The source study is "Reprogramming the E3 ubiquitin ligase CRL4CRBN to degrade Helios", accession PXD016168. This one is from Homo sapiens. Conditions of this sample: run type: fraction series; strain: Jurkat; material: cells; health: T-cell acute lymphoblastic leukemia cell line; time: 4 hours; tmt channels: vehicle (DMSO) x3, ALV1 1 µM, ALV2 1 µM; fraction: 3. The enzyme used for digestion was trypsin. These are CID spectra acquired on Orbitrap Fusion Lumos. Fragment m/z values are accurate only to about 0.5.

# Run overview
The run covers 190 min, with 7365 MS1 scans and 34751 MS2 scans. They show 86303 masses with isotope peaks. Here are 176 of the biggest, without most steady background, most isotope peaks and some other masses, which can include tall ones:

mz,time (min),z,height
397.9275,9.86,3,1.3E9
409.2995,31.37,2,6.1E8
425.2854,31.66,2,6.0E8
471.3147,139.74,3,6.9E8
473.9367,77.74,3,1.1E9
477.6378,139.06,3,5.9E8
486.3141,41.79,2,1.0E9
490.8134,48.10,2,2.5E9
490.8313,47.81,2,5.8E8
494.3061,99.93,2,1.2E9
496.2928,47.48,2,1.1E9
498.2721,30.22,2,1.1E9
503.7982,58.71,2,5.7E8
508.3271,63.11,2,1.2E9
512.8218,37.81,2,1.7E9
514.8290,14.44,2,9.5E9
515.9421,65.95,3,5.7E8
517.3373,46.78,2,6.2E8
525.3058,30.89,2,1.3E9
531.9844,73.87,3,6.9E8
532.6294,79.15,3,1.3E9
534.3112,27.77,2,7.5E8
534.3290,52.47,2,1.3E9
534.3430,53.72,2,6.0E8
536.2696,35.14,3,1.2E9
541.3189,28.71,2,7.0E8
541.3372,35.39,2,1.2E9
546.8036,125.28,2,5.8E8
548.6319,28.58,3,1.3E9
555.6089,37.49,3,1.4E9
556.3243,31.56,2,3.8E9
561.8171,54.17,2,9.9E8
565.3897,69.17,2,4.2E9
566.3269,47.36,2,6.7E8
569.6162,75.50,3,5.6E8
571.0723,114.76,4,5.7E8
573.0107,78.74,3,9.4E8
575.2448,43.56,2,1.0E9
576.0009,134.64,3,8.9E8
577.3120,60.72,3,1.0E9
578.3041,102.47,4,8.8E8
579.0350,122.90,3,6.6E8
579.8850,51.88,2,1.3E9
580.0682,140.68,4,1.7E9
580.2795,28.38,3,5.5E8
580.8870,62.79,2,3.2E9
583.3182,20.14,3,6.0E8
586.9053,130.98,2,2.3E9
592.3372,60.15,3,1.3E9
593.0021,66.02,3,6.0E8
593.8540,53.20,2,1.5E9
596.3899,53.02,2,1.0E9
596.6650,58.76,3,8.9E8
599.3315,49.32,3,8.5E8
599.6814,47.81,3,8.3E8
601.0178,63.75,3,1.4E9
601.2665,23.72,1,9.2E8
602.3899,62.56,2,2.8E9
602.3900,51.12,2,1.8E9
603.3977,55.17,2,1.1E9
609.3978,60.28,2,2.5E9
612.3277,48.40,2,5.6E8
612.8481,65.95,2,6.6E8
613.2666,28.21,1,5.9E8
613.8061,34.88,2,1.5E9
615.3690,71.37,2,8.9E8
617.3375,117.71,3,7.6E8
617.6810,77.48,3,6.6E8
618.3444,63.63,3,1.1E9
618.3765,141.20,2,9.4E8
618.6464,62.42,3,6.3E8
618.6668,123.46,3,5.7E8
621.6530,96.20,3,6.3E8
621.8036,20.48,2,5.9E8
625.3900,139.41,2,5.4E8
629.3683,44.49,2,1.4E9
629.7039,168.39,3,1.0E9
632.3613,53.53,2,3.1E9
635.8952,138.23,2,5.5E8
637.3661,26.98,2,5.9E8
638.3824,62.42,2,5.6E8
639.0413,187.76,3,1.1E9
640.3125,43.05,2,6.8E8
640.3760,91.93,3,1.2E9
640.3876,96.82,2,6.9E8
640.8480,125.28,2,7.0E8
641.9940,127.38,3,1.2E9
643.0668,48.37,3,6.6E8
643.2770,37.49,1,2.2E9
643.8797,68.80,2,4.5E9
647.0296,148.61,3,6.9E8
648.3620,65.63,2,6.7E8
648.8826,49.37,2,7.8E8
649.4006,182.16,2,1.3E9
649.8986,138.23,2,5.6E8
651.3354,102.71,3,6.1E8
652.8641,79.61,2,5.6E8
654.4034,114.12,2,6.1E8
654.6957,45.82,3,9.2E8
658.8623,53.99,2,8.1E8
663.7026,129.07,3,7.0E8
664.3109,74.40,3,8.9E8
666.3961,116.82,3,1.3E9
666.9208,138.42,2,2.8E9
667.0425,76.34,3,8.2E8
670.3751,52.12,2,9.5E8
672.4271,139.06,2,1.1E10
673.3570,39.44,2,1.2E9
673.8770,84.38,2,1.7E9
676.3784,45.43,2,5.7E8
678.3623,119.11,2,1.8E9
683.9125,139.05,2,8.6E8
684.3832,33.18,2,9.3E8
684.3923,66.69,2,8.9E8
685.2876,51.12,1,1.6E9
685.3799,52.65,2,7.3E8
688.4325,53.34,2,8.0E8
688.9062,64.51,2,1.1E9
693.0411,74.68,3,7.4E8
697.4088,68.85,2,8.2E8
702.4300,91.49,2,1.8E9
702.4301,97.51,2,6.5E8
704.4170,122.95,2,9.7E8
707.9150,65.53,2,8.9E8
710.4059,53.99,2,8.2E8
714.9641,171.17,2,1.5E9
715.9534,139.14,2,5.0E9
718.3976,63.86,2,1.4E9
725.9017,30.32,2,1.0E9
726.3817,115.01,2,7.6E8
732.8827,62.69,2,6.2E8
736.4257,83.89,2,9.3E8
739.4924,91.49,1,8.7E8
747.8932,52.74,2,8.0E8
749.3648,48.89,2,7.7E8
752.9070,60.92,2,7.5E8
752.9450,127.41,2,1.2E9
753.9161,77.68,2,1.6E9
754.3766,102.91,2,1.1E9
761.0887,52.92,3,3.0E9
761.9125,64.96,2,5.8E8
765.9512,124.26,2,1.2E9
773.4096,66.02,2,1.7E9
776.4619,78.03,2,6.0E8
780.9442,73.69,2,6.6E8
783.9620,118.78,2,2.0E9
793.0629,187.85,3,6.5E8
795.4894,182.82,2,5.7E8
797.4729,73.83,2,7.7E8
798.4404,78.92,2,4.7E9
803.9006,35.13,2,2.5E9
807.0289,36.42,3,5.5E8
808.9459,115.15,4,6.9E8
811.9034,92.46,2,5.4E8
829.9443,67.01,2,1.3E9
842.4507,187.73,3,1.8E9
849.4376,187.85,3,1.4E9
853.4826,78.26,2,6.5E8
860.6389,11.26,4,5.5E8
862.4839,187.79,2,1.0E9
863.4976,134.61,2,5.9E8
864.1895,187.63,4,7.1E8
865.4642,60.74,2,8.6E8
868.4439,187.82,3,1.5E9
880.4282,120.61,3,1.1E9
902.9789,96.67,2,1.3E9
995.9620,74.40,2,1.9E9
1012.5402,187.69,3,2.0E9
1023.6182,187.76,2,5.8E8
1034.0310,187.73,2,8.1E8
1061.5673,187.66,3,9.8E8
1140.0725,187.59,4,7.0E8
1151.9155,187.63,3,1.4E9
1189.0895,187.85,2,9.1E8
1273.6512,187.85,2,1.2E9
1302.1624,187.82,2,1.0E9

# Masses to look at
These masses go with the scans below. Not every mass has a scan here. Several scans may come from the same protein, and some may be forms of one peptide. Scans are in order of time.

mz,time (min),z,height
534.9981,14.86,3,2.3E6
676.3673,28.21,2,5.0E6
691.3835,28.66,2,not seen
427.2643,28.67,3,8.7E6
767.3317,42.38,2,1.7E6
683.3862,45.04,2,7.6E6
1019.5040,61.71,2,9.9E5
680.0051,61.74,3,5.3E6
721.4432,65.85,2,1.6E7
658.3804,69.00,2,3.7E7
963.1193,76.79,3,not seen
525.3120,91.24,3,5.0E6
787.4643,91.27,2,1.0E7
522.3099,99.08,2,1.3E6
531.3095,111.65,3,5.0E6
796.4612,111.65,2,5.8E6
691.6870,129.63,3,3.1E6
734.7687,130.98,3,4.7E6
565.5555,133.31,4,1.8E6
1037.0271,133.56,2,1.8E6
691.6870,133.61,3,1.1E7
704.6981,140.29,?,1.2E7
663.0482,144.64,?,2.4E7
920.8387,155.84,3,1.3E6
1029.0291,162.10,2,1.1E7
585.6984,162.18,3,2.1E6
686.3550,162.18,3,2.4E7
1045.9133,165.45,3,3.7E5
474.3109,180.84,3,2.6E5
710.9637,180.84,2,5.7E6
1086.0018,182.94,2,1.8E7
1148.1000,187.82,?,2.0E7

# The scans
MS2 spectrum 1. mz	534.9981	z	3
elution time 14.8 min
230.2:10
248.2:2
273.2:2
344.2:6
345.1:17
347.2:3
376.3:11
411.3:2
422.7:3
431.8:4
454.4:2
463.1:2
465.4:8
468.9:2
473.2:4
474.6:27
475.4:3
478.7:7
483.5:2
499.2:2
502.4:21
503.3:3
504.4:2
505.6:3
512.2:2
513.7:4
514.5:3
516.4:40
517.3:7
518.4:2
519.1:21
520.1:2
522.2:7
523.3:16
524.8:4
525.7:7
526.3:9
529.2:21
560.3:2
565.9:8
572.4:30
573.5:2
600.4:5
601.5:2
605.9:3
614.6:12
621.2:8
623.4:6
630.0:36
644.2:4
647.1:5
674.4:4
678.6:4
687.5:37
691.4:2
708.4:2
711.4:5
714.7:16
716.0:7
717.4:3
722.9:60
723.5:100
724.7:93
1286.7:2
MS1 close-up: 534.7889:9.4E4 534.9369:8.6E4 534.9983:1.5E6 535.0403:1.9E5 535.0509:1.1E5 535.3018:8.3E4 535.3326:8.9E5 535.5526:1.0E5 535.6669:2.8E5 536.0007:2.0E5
Fragment assignments:
y1 376.3
y3 572.4
y4²⁺ 465.4
y6²⁺ 565.9
y7²⁺ 630.0
b1 345.1
b2 473.2
b3 560.3
b4 674.4
b5²⁺ 516.4
b7²⁺ 614.6
y7-H2O²⁺ or y7-NH3²⁺ 621.2
p-H2O³⁺ 529.2
y3 iso1 573.5
ID: (+229.16)-DQSNK(+229.16)PVK(+229.16) (very high, 99%)

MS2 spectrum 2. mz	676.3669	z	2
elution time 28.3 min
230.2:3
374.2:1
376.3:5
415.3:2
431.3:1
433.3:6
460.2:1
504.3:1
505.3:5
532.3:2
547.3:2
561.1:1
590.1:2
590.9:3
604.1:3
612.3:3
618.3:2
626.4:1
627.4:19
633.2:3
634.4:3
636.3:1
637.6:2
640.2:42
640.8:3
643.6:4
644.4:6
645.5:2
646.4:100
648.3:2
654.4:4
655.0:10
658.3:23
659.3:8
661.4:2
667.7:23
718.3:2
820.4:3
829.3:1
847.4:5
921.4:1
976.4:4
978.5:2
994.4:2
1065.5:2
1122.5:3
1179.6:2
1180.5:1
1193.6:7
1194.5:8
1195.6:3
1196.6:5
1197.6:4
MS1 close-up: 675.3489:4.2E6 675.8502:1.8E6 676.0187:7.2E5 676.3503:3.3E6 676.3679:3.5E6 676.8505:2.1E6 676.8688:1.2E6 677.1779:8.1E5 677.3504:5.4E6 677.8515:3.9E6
Fragment assignments:
y1 376.3
y2 505.3
y4 820.4
b6 847.4
b7 976.4
ID: (+229.16)-GSGTWEEK(+229.16) (high, 85%)

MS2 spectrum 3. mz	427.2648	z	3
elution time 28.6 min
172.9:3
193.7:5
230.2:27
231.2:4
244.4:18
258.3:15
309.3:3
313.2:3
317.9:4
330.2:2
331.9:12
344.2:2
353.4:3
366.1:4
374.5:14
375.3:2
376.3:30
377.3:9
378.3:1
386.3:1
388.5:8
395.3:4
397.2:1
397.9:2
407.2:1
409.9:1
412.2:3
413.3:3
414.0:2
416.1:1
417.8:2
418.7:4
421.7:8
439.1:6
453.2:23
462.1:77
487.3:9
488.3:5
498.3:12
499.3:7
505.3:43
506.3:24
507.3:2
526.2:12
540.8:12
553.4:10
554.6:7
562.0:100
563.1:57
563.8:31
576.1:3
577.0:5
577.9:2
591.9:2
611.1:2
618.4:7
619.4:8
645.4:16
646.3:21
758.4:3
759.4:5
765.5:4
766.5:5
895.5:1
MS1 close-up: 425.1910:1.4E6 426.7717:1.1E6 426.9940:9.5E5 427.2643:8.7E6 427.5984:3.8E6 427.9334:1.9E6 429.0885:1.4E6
Fragment assignments: none made
ID: unidentified

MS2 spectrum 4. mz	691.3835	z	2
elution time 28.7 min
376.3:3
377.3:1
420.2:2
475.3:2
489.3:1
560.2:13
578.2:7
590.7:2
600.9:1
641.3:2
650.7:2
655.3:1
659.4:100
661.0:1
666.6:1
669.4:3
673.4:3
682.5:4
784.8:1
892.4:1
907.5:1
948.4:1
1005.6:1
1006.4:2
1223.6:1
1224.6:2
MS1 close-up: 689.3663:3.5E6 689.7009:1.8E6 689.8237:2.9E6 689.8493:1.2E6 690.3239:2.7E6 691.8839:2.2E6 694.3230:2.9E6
Fragment assignments:
y1 376.3
y2 475.3
b5 907.5
p-H2O²⁺ 682.5
ID: (+229.16)-M(+15.99)IC(+57.02)QEVK(+229.16) (high, 90%)

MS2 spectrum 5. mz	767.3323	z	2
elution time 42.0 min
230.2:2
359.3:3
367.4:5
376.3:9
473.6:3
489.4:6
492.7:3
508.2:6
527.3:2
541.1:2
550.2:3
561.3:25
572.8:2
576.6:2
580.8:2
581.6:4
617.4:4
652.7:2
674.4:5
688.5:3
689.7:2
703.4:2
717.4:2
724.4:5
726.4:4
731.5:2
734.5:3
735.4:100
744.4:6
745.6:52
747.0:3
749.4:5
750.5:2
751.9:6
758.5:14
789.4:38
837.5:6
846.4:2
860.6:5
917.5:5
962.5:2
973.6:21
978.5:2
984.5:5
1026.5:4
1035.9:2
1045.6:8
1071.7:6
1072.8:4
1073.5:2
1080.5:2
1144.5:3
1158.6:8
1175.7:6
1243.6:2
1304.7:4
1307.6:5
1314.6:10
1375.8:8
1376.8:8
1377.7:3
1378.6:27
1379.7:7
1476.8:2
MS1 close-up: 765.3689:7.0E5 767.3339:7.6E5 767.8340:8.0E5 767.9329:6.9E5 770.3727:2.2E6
Fragment assignments:
y4 550.2
y8 1026.5
b2 508.2
b4 724.4
b5 837.5
b6 984.5
b7 1144.5
b8 1307.6
b9 1378.6
p-H2O²⁺ 758.5
b9 iso1 1379.7
ID: (+229.16)-YDSELM(+15.99)C(+57.02)YAH (high, 90%)

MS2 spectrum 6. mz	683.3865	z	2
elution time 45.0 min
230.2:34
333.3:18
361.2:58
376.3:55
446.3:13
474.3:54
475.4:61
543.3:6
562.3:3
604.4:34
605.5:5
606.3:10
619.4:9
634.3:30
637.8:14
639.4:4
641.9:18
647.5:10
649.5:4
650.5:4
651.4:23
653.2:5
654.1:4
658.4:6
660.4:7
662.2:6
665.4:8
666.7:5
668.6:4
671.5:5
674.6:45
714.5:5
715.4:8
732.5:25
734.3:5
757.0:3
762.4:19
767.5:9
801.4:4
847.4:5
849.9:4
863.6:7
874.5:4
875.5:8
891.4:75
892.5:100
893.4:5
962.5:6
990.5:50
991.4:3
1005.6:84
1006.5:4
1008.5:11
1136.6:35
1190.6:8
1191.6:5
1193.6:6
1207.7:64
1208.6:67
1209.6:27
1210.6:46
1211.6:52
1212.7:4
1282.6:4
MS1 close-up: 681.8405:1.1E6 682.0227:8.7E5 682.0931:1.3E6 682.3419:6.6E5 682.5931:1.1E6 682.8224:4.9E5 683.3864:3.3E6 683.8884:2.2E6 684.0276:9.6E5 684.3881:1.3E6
Against scan 4, this peptide measures about 15.99 Da lighter. The peaks in common include scan 4's y1 and y2. Moved by the same mass: scan 4's b5 to 891.4.
Fragment assignments:
y1 376.3
y2 475.4
y3 604.4
y4 732.5
y5 892.5
y6 1005.6
b1 361.2
b2 474.3
b3 634.3
b4 762.4
b5 891.4
b6 990.5
y4-H2O 714.5
y4-NH3 715.4
y5-NH3 875.5
a1 333.3
a2 446.3
a3 606.3
a4 734.3
a6 962.5
p-H2O²⁺ 674.6
y3 iso1 605.5
y5 iso1 893.4
b6 iso1 991.4
y6 iso1 1006.5
ID: (+229.16)-MIC(+57.02)QEVK(+229.16) (very high, 99%)

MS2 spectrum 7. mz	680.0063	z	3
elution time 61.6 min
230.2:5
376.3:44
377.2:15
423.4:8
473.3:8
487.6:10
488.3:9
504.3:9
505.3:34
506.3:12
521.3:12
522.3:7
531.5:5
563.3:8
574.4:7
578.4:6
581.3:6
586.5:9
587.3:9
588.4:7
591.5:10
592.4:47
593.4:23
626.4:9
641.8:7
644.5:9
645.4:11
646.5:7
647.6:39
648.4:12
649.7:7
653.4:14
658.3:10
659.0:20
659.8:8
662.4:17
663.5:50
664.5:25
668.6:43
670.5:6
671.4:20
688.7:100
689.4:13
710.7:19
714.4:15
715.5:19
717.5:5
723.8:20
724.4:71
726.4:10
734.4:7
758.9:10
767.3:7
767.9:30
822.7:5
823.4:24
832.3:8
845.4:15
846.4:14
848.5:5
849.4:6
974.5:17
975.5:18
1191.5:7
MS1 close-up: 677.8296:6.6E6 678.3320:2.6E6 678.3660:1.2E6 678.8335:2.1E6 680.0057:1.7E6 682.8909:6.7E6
Fragment assignments:
y1 376.3
y2 505.3
y3 592.4
y4 663.5
y5 734.4
y6 848.5
b2 504.3
b4 714.4
b5 845.4
b6 974.5
b7²⁺ 531.5
b10²⁺ 688.7
b11²⁺ 723.8
b12²⁺ 767.3
b13²⁺ 832.3
y2-NH3 488.3
y3-H2O 574.4
y4-H2O 645.4
y5-NH3 717.5
y1 iso1 377.2
y2 iso1 506.3
y3 iso1 593.4
y4 iso1 664.5
ID: (+229.16)-C(+57.02)NPLMESENAASEK(+229.16) (very high, 99%)

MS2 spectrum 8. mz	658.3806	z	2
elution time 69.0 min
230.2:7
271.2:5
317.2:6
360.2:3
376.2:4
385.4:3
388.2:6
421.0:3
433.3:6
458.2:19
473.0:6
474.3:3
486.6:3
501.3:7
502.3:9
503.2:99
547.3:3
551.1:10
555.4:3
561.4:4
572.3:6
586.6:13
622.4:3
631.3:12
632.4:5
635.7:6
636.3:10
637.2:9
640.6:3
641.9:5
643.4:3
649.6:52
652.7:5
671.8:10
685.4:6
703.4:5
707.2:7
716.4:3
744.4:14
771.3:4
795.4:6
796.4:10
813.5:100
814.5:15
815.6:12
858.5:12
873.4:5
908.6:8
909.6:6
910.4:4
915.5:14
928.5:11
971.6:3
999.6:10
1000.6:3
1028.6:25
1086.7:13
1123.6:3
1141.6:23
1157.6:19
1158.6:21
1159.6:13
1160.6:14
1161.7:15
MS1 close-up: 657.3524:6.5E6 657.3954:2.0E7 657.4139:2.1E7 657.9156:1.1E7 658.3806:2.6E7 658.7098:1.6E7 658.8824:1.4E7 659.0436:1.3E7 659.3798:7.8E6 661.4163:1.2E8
Fragment assignments:
y4 458.2
y5 572.3
y6 685.4
y7 813.5
y8 928.5
y9 999.6
b1 317.2
b2 388.2
b3 503.2
b4 631.3
b5 744.4
b6 858.5
b7 915.5
b8 1028.6
b9 1141.6
y2-NH3 271.2
y5-NH3 555.4
y7-H2O 795.4
y7-NH3 796.4
b9-H2O 1123.6
a2 360.2
a5 716.4
p-H2O²⁺ 649.6
b4 iso1 632.4
y7 iso1 814.5
ID: (+229.16)-SADQLNGLLR (very high, 99%)

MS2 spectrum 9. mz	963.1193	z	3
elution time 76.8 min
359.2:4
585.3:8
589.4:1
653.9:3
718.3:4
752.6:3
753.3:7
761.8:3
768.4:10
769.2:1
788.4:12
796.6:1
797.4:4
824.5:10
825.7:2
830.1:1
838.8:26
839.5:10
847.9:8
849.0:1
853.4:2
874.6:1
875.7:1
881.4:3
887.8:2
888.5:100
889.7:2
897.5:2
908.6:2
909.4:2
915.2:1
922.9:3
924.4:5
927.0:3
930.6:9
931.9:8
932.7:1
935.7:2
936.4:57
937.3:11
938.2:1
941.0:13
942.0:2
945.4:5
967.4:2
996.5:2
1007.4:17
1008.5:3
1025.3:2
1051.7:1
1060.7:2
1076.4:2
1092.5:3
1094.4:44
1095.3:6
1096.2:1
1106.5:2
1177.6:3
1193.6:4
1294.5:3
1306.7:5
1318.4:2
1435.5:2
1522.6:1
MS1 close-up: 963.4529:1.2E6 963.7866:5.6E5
Fragment assignments:
y6 768.4
y8 936.4
y9 1007.4
y10 1094.4
y11 1193.6
y12 1294.5
b1 359.2
b3 585.3
b5 753.3
b6 824.5
b7 881.4
b9 1106.5
b10 1177.6
b11 1306.7
b11²⁺ 653.9
b13²⁺ 761.8
b14²⁺ 797.4
b15²⁺ 847.9
b17²⁺ 941.0
y9-H3PO4 909.4
y10-H3PO4 996.5
y10-H2O 1076.4
b14-H2O²⁺ 788.4
b15-H2O²⁺ 838.8
b16-H2O²⁺ 888.5
b17-H2O²⁺ 931.9
b18-H2O²⁺ 967.4
p-H3PO4³⁺ 930.6
y6 iso1 769.2
b6 iso1 825.7
y8 iso1 937.3
y9 iso1 1008.5
y10 iso1 1095.3
ID: (+229.16)-EPEPAAGPQAEESATVSAPAPMS(+79.97)PTR (high, 85%); alternatively (+229.16)-EPEPAAGPQAEESATVSAPAPMSPT(+79.97)R (very low, 5%)
Too few site-determining ions to place the modification firmly.

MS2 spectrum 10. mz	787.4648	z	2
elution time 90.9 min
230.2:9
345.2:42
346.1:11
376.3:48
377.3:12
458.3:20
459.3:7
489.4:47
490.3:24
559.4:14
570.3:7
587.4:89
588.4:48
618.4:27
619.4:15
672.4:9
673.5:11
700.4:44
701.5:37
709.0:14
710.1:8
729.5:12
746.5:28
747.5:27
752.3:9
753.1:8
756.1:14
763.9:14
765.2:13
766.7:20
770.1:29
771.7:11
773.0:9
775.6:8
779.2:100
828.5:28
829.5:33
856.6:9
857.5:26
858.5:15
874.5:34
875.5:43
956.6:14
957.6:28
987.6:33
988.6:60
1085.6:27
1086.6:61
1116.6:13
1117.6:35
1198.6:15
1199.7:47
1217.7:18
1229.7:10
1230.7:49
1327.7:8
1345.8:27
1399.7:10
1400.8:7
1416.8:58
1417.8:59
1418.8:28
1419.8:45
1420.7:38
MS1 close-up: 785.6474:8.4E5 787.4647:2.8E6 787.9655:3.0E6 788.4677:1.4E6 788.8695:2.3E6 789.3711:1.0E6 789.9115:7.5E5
Fragment assignments:
y1 376.3
y2 489.4
y3 618.4
y4 746.5
y5 874.5
y6 987.6
y7 1116.6
y8 1229.7
b1 345.2
b2 458.3
b3 587.4
b4 700.4
b5 828.5
b6 956.6
b7 1085.6
b8 1198.6
y4-NH3 729.5
y5-H2O 856.6
y5-NH3 857.5
b3-NH3 570.3
a3 559.4
a4 672.4
y1 iso1 377.3
b2 iso1 459.3
y5-NH3 iso1 858.5
ID: (+229.16)-DLEIQQELK(+229.16) (very high, 99%)

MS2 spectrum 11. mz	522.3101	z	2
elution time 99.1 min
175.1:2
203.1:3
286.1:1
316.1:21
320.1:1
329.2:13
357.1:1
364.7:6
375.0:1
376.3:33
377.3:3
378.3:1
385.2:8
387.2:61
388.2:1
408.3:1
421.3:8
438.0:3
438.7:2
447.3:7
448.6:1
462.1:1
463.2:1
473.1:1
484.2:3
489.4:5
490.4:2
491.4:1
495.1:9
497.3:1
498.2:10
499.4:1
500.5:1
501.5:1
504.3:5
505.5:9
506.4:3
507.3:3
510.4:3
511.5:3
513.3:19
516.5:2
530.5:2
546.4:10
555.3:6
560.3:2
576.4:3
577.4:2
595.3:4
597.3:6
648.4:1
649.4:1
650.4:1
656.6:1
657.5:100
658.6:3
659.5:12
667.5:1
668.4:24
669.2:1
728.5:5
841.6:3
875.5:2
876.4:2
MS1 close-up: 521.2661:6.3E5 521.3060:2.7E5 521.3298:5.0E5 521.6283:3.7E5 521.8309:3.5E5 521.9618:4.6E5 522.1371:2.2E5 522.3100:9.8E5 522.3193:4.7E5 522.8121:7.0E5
Fragment assignments:
y1 376.3
y2 489.4
y4 657.5
y4²⁺ 329.2
y5 728.5
y5²⁺ 364.7
b3 316.1
b4 387.2
b5 484.2
b6 555.3
b7 668.4
p-H2O²⁺ 513.3
y1 iso1 377.3
b4 iso1 388.2
y2 iso1 490.4
y4 iso1 658.6
b7 iso1 669.2
ID: (+42.01)-MAAAPALK(+229.16) (very high, 98%)

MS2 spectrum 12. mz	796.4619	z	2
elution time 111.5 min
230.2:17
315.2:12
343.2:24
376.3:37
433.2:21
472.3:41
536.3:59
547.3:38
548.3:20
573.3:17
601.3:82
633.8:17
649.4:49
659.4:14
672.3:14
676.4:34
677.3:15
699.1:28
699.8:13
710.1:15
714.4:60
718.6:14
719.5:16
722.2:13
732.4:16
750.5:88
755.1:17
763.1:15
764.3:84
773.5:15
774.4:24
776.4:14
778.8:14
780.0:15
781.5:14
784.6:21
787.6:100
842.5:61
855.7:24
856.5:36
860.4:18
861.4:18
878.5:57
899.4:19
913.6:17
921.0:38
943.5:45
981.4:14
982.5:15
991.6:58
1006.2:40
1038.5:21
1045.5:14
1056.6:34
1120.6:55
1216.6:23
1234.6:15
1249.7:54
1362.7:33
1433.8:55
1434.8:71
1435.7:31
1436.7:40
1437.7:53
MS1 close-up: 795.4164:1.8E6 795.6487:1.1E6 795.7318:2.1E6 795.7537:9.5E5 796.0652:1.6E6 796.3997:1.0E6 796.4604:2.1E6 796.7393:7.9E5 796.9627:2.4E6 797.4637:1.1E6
Fragment assignments:
y1 376.3
y2 536.3
y3 649.4
y4 750.5
y5 878.5
y6 991.6
y7 1120.6
y8 1249.7
b1 343.2
b2 472.3
b3 601.3
b4 714.4
b5 842.5
b6 943.5
b7 1056.6
b8 1216.6
y4-H2O 732.4
y5-H2O 860.4
b7-H2O 1038.5
a1 315.2
a3 573.3
p-H2O²⁺ 787.6
ID: (+229.16)-LEELQTLC(+57.02)K(+229.16) (very high, 99%)

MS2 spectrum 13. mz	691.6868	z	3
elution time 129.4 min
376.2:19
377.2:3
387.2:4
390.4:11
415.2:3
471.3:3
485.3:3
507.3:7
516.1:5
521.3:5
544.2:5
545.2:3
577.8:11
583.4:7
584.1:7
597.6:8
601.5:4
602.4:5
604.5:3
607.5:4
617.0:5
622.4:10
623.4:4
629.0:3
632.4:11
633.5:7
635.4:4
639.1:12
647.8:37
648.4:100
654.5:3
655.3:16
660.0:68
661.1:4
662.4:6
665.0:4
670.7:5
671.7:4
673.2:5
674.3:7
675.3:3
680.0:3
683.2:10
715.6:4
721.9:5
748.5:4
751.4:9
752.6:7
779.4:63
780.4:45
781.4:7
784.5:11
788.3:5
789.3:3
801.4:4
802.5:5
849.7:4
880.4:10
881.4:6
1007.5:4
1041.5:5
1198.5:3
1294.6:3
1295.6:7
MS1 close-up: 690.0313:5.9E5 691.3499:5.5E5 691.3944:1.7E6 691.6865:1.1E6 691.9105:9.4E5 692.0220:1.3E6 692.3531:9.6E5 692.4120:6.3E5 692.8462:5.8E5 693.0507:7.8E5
Fragment assignments:
y1 376.2
y2 507.3
y3 622.4
y4 751.4
y5 880.4
y9 1294.6
y9²⁺ 647.8
b3 485.3
b4 632.4
b5 779.4
b5²⁺ 390.4
b9²⁺ 597.6
y9-H2O²⁺ or y9-NH3²⁺ 639.1
y1 iso1 377.2
y3 iso1 623.4
y5 iso1 881.4
ID: (+229.16)-ALAFM(+15.99)PPGYEEDMK(+229.16) (very high, 99%)

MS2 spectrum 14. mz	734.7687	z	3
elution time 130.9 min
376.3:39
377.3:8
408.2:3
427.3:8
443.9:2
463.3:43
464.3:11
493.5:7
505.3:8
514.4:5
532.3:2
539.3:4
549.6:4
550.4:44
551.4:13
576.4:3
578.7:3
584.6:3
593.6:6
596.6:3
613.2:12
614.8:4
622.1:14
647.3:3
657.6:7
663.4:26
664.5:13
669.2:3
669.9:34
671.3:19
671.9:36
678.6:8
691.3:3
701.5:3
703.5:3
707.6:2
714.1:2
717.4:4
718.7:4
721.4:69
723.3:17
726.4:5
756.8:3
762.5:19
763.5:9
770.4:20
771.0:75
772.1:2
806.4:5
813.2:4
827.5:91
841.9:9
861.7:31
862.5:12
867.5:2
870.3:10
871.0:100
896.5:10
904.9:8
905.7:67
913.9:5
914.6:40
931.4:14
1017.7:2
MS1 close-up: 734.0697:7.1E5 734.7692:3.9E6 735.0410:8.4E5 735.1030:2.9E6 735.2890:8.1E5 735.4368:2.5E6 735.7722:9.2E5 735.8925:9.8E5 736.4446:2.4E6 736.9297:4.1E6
Fragment assignments:
y1 376.3
y2 463.3
y3 550.4
y4 663.4
y5 762.5
y6 861.7
y8 1017.7
y12²⁺ 723.3
b10²⁺ 622.1
b11²⁺ 671.3
b12²⁺ 721.4
b13²⁺ 770.4
b14²⁺ 827.5
b15²⁺ 870.3
y3-H2O 532.3
b16-H2O²⁺ 904.9
y1 iso1 377.3
y3 iso1 551.4
y4 iso1 664.5
y5 iso1 763.5
y6 iso1 862.5
ID: (+229.16)-VYHAGEVLSGVVVISSK(+229.16) (very high, 99%)

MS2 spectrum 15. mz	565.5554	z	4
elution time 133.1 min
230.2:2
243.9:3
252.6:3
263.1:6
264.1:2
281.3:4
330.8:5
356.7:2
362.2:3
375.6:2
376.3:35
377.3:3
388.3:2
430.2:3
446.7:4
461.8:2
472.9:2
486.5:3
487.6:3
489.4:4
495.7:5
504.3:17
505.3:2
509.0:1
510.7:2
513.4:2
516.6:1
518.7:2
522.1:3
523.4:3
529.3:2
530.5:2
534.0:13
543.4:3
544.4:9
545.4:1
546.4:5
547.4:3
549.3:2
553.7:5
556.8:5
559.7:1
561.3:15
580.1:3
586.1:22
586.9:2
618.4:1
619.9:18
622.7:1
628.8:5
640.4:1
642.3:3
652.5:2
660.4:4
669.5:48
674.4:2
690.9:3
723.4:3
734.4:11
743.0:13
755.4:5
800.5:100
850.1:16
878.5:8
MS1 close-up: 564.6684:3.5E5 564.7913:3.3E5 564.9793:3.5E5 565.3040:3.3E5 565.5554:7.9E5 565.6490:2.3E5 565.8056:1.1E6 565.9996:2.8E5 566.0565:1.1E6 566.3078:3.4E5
Fragment assignments:
y1 376.3
y3 561.3
y4 660.4
y4²⁺ 330.8
y6²⁺ 461.8
b7²⁺ 546.4
b8²⁺ 619.9
b9²⁺ 669.5
b10²⁺ 743.0
b11²⁺ 800.5
b11³⁺ 534.0
b12²⁺ 850.1
b13³⁺ 586.1
y3-H2O 543.4
y3-NH3 544.4
y2 or b2 504.3
b10-H2O²⁺ or b10-NH3²⁺ 734.4
y1 iso1 377.3
y3-NH3 iso1 545.4
ID: (+229.16)-HHPDFEVFVFDVGQK(+229.16) (very high, 99%)

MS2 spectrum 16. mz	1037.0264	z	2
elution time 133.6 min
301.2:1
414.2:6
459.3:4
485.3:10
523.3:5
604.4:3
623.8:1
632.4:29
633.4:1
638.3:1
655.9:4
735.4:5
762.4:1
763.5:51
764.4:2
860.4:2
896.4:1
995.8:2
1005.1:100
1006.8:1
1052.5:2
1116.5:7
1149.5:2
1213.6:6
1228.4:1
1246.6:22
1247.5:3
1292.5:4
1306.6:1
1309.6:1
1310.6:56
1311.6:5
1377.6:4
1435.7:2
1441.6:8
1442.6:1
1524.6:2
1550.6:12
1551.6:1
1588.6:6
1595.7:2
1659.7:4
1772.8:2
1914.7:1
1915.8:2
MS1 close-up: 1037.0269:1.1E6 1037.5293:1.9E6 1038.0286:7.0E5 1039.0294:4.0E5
Fragment assignments:
y2 523.3
y3 638.3
y5 896.4
y7 1116.5
y8 1213.6
y9 1310.6
y9²⁺ 655.9
y10 1441.6
y11 1588.6
y12 1659.7
b1 301.2
b2 414.2
b3 485.3
b4 632.4
b5 763.5
b10 1306.6
b11 1435.7
b12 1550.6
y9-H2O 1292.5
a4 604.4
a5 735.4
b4 iso1 633.4
b5 iso1 764.4
y9 iso1 1311.6
y10 iso1 1442.6
b12 iso1 1551.6
ID: (+229.16)-ALAFMPPGYEEDM(+15.99)K(+229.16) (very high, 99%)

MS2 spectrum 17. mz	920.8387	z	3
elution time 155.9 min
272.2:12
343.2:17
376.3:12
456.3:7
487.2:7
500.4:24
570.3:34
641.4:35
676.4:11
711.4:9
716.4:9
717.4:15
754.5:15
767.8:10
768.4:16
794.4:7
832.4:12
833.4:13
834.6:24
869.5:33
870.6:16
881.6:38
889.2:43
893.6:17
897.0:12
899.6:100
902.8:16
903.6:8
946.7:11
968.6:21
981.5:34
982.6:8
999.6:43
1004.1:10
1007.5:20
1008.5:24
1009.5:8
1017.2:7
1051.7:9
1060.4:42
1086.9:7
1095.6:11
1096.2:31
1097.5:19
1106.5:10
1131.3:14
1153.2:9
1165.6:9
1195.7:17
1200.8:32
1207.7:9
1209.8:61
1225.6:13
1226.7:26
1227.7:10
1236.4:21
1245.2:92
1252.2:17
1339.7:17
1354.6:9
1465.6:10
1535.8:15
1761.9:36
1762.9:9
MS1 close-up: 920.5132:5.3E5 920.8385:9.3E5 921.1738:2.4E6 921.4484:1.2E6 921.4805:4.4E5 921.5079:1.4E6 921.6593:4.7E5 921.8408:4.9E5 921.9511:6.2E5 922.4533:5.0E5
Fragment assignments:
y2 272.2
y3 343.2
y4 456.3
y5 570.3
y6 641.4
y7 754.5
y8 869.5
y9 968.6
y10 1097.5
y11 1226.7
y12 1339.7
y14 1535.8
y15²⁺ 833.4
y16 1761.9
y16²⁺ 881.6
y18²⁺ 1095.6
y19²⁺ 1131.3
y20²⁺ 1195.7
y21²⁺ 1252.2
b7 999.6
b7²⁺ 500.4
b9 1225.6
b12²⁺ 767.8
b13²⁺ 832.4
b14²⁺ 897.0
b15²⁺ 946.7
b16²⁺ 1004.1
b19²⁺ 1153.2
b20²⁺ 1209.8
b21²⁺ 1245.2
b7-H2O 981.5
b9-H2O 1207.7
b20-H2O²⁺ 1200.8
y17²⁺ or b17²⁺ 1060.4
y8 iso1 870.6
y11 iso1 1227.7
y16 iso1 1762.9
ID: EQLEAAK(+229.16)PEPVIEEVDLANLAPR (very high, 99%)

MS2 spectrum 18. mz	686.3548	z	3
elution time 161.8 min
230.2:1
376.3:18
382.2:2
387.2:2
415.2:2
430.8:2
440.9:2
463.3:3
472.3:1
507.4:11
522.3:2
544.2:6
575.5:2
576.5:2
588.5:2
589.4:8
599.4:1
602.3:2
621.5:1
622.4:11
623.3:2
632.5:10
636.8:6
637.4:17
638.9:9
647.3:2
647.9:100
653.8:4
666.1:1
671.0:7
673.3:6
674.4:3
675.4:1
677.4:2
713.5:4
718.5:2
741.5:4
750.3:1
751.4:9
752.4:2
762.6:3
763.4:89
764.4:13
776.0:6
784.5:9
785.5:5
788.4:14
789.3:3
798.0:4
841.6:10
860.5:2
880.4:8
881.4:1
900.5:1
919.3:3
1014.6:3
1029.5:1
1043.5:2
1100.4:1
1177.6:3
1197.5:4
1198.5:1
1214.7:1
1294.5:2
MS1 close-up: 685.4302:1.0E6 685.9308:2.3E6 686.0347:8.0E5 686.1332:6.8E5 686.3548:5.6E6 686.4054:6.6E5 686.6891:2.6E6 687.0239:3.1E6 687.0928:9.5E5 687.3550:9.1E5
Relative to scan 16, this peptide measures about 16.00 Da lighter. The peaks in common include scan 16's b4 and b5. Moved by the same mass: scan 16's y2 to 507.4, y3 to 622.4, y5 to 880.4, y8 to 1197.5, y9 to 1294.5.
Fragment assignments:
y1 376.3
y2 507.4
y3 622.4
y4 751.4
y5 880.4
y5²⁺ 440.9
y8 1197.5
y9 1294.5
y9²⁺ 647.9
y10²⁺ 713.5
b4 632.5
b5 763.4
b6 860.5
b6²⁺ 430.8
b8 1014.6
b9 1177.6
b9²⁺ 589.4
b10²⁺ 653.8
b12²⁺ 776.0
b13²⁺ 841.6
y9-H2O²⁺ 638.9
y3 iso1 623.3
y4 iso1 752.4
b5 iso1 764.4
y5 iso1 881.4
y8 iso1 1198.5
ID: (+229.16)-ALAFMPPGYEEDMK(+229.16) (very high, 99%)

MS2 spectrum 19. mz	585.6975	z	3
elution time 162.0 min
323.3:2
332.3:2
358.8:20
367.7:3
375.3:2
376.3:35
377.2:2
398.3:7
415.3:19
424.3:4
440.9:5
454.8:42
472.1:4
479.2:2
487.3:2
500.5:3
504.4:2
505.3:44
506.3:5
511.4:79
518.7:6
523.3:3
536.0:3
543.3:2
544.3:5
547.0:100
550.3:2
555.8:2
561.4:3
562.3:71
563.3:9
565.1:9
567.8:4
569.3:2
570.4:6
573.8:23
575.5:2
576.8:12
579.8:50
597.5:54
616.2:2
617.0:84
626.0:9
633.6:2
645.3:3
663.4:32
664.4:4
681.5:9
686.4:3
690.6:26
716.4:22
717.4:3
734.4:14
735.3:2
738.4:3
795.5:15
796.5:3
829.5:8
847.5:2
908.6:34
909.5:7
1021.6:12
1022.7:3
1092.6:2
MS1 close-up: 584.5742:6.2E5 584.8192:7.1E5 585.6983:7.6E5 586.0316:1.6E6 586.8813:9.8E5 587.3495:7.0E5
Fragment assignments:
y1 376.3
y2 505.3
y3 562.3
y4 663.4
y5 734.4
y5²⁺ 367.7
y6 847.5
y6²⁺ 424.3
b3 570.4
b5 738.4
b6 795.5
b6²⁺ 398.3
b7 908.6
b7²⁺ 454.8
b8 1021.6
b8²⁺ 511.4
b9 1092.6
b9²⁺ 547.0
b10²⁺ 597.5
b11²⁺ 626.0
b12²⁺ 690.6
y2-H2O 487.3
y3-H2O 544.3
y4-H2O 645.3
y5-H2O 716.4
y6-H2O 829.5
y6-H2O²⁺ 415.3
y9-H2O²⁺ 536.0
b11-H2O²⁺ 617.0
b12-H2O²⁺ 681.5
p-H2O³⁺ 579.8
y1 iso1 377.2
y2 iso1 506.3
y3 iso1 563.3
y4 iso1 664.4
y5 iso1 735.3
b6 iso1 796.5
b7 iso1 909.5
b8 iso1 1022.7
ID: (+229.16)-INLPAGILATGEK(+229.16) (very high, 99%)

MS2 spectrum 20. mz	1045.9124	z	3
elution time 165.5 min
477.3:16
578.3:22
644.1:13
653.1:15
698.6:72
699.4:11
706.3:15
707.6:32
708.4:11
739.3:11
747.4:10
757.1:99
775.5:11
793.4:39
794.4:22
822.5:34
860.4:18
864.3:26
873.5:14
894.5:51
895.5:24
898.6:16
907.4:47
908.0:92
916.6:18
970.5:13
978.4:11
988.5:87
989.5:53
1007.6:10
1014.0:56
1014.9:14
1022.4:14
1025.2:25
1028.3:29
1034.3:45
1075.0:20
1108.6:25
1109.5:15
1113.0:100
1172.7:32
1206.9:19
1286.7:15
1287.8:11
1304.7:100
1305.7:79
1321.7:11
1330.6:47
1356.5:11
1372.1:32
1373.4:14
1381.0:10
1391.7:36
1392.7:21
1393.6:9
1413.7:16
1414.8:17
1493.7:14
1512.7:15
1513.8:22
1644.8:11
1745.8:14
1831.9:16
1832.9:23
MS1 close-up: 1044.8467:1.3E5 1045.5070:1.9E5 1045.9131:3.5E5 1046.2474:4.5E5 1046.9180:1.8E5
Fragment assignments:
y2 477.3
y3 578.3
y4 706.3
y5 793.4
y6 894.5
y7 1007.6
y8 1108.6
y10 1304.7
y10²⁺ 653.1
y11 1391.7
y18²⁺ 1075.0
b8 988.5
b12 1413.7
b12²⁺ 707.6
b13 1512.7
b13²⁺ 757.1
b14²⁺ 822.5
b16 1831.9
b16²⁺ 916.6
b24²⁺ 1330.6
b25²⁺ 1381.0
b8-H2O 970.5
b16-H2O²⁺ 907.4
y10-H2O or a11 1286.7
y5 iso1 794.4
y6 iso1 895.5
b8 iso1 989.5
y8 iso1 1109.5
y10 iso1 1305.7
y11 iso1 1392.7
b12 iso1 1414.8
ID: (+229.16)-TTPSATSLPQTVVMTSPVTLTSQTTK(+229.16) (very high, 99%)

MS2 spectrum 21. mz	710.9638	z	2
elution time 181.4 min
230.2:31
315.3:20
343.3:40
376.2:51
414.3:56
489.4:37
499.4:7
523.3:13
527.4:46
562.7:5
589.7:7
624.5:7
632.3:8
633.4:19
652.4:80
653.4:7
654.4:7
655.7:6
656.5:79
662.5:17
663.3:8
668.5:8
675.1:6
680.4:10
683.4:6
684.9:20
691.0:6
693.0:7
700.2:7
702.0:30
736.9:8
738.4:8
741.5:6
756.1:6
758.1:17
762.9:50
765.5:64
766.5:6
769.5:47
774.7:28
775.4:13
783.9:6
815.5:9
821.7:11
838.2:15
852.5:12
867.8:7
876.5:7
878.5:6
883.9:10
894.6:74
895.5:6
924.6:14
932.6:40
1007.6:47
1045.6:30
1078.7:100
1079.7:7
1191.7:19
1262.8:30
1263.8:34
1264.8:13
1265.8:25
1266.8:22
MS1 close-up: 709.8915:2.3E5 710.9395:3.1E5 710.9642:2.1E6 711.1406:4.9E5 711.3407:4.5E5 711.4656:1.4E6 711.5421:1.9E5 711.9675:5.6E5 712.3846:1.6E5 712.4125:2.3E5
Fragment assignments:
y1 376.2
y2 489.4
y3 652.4
y4 765.5
y5 894.6
y6 1007.6
y7 1078.7
b1 343.3
b2 414.3
b3 527.4
b4 656.5
b5 769.5
b6 932.6
b7 1045.6
y5-H2O 876.5
a1 315.3
a3 499.4
a5 741.5
p-H2O²⁺ 702.0
y3 iso1 653.4
y4 iso1 766.5
y5 iso1 895.5
y7 iso1 1079.7
ID: (+229.16)-IAIEIYLK(+229.16) (very high, 99%)

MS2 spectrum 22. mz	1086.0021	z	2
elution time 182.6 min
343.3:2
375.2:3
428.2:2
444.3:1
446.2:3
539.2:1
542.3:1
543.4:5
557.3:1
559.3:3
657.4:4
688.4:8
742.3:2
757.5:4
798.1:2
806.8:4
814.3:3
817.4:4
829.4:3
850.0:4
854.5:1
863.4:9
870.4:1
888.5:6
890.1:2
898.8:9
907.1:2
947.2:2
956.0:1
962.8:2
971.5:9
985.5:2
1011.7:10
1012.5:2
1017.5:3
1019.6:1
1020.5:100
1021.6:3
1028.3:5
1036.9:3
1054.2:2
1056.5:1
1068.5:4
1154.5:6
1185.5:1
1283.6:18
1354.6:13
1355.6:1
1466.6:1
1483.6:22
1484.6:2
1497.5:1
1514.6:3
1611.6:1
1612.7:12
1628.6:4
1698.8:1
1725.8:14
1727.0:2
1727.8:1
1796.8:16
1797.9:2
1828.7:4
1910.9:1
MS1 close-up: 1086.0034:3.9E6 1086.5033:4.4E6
Fragment assignments:
y3 375.2
y4 446.2
y5 559.3
y6 688.4
y7 817.4
y8 888.5
y9 1017.5
y14 1514.6
y15 1628.6
y17 1828.7
b2 444.3
b3 543.4
b4 657.4
b6 829.4
b9 1154.5
b10 1283.6
b11 1354.6
b12 1483.6
b13 1612.7
b14 1725.8
b15 1796.8
b16 1910.9
b17²⁺ 1020.5
b8-H3PO4 985.5
b9-H3PO4 1056.5
b15-H3PO4 1698.8
b11 iso1 1355.6
b12 iso1 1484.6
b15 iso1 1797.9
ID: (+229.16)-ITVNGDS(+79.97)SAEAEELANEI (moderate, 65%); alternatively (+229.16)-ITVNGDSS(+79.97)AEAEELANEI (very low, 30%)
Too few site-determining ions to place the modification firmly.

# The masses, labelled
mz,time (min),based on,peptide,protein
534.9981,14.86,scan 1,(+229.16)-DQSNK(+229.16)PVK(+229.16),ICE1
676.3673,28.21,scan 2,(+229.16)-GSGTWEEK(+229.16),ICE1
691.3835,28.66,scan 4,(+229.16)-M(+15.99)IC(+57.02)QEVK(+229.16),RGPD1 (or a close relative)
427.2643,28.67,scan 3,unlabelled,-
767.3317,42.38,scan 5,(+229.16)-YDSELM(+15.99)C(+57.02)YAH,CTBS
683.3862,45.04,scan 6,(+229.16)-MIC(+57.02)QEVK(+229.16),RGPD1 (or a close relative)
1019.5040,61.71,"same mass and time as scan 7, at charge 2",(+229.16)-C(+57.02)NPLMESENAASEK(+229.16),CEP152
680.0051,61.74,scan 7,(+229.16)-C(+57.02)NPLMESENAASEK(+229.16),CEP152
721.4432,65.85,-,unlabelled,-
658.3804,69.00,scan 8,(+229.16)-SADQLNGLLR,RGPD1 (or a close relative)
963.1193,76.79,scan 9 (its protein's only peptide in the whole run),(+229.16)-EPEPAAGPQAEESATVSAPAPMS(+79.97)PTR (site uncertain),SCNM1 (rests on one peptide)
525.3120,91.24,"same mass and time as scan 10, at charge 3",(+229.16)-DLEIQQELK(+229.16),CENPE
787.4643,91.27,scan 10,(+229.16)-DLEIQQELK(+229.16),CENPE
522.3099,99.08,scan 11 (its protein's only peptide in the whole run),(+42.01)-MAAAPALK(+229.16),MAN2C1 (rests on one peptide)
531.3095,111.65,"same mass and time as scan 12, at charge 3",(+229.16)-LEELQTLC(+57.02)K(+229.16),CEP152
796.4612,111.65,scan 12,(+229.16)-LEELQTLC(+57.02)K(+229.16),CEP152
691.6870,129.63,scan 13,(+229.16)-ALAFM(+15.99)PPGYEEDMK(+229.16),NAA15
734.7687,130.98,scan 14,(+229.16)-VYHAGEVLSGVVVISSK(+229.16),VPS26C
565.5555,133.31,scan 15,(+229.16)-HHPDFEVFVFDVGQK(+229.16),CTBS
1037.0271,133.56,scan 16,(+229.16)-ALAFMPPGYEEDM(+15.99)K(+229.16),NAA15
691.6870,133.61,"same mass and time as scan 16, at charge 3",(+229.16)-ALAFMPPGYEEDM(+15.99)K(+229.16),NAA15
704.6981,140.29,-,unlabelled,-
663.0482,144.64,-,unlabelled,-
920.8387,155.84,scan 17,EQLEAAK(+229.16)PEPVIEEVDLANLAPR,CCDC12
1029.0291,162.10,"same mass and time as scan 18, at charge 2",(+229.16)-ALAFMPPGYEEDMK(+229.16),NAA15
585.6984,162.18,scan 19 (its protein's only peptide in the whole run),(+229.16)-INLPAGILATGEK(+229.16),CDK13 (rests on one peptide)
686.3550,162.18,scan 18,(+229.16)-ALAFMPPGYEEDMK(+229.16),NAA15
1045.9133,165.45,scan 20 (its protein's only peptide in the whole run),(+229.16)-TTPSATSLPQTVVMTSPVTLTSQTTK(+229.16),ATF1 (rests on one peptide)
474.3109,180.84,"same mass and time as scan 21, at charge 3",(+229.16)-IAIEIYLK(+229.16),NAA15
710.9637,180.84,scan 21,(+229.16)-IAIEIYLK(+229.16),NAA15
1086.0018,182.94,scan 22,(+229.16)-ITVNGDS(+79.97)SAEAEELANEI (site uncertain),NAA15
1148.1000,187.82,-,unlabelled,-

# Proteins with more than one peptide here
- Scans 1 and 2: 2 peptides of Little elongation complex subunit 1 (ICE1, Q9Y2F5). These scans cover residues 412-419 and 1562-1569 of its 2266 residues.
- Scans 4, 6 and 8: 2 peptides of RANBP2-like and GRIP domain-containing protein 1 (RGPD1, P0DJD0). These scans cover residues 804-810 and 1649-1658 of its 1748 residues. Each could also come from a close relative.
- Scans 5 and 15: 2 peptides of Di-N-acetylchitobiase (CTBS, Q01459). These scans cover residues 54-68 and 87-96 of its 385 residues.
- Scans 7 and 12: 2 peptides of Centrosomal protein of 152 kDa (CEP152, O94986). These scans cover residues 1232-1240 and 1538-1551 of its 1710 residues.
- Scans 13, 16, 18, 21 and 22: 3 peptides of N-alpha-acetyltransferase 15, NatA auxiliary subunit (NAA15, Q9BXJ9). These scans cover residues 560-567 and 835-866 of its 866 residues.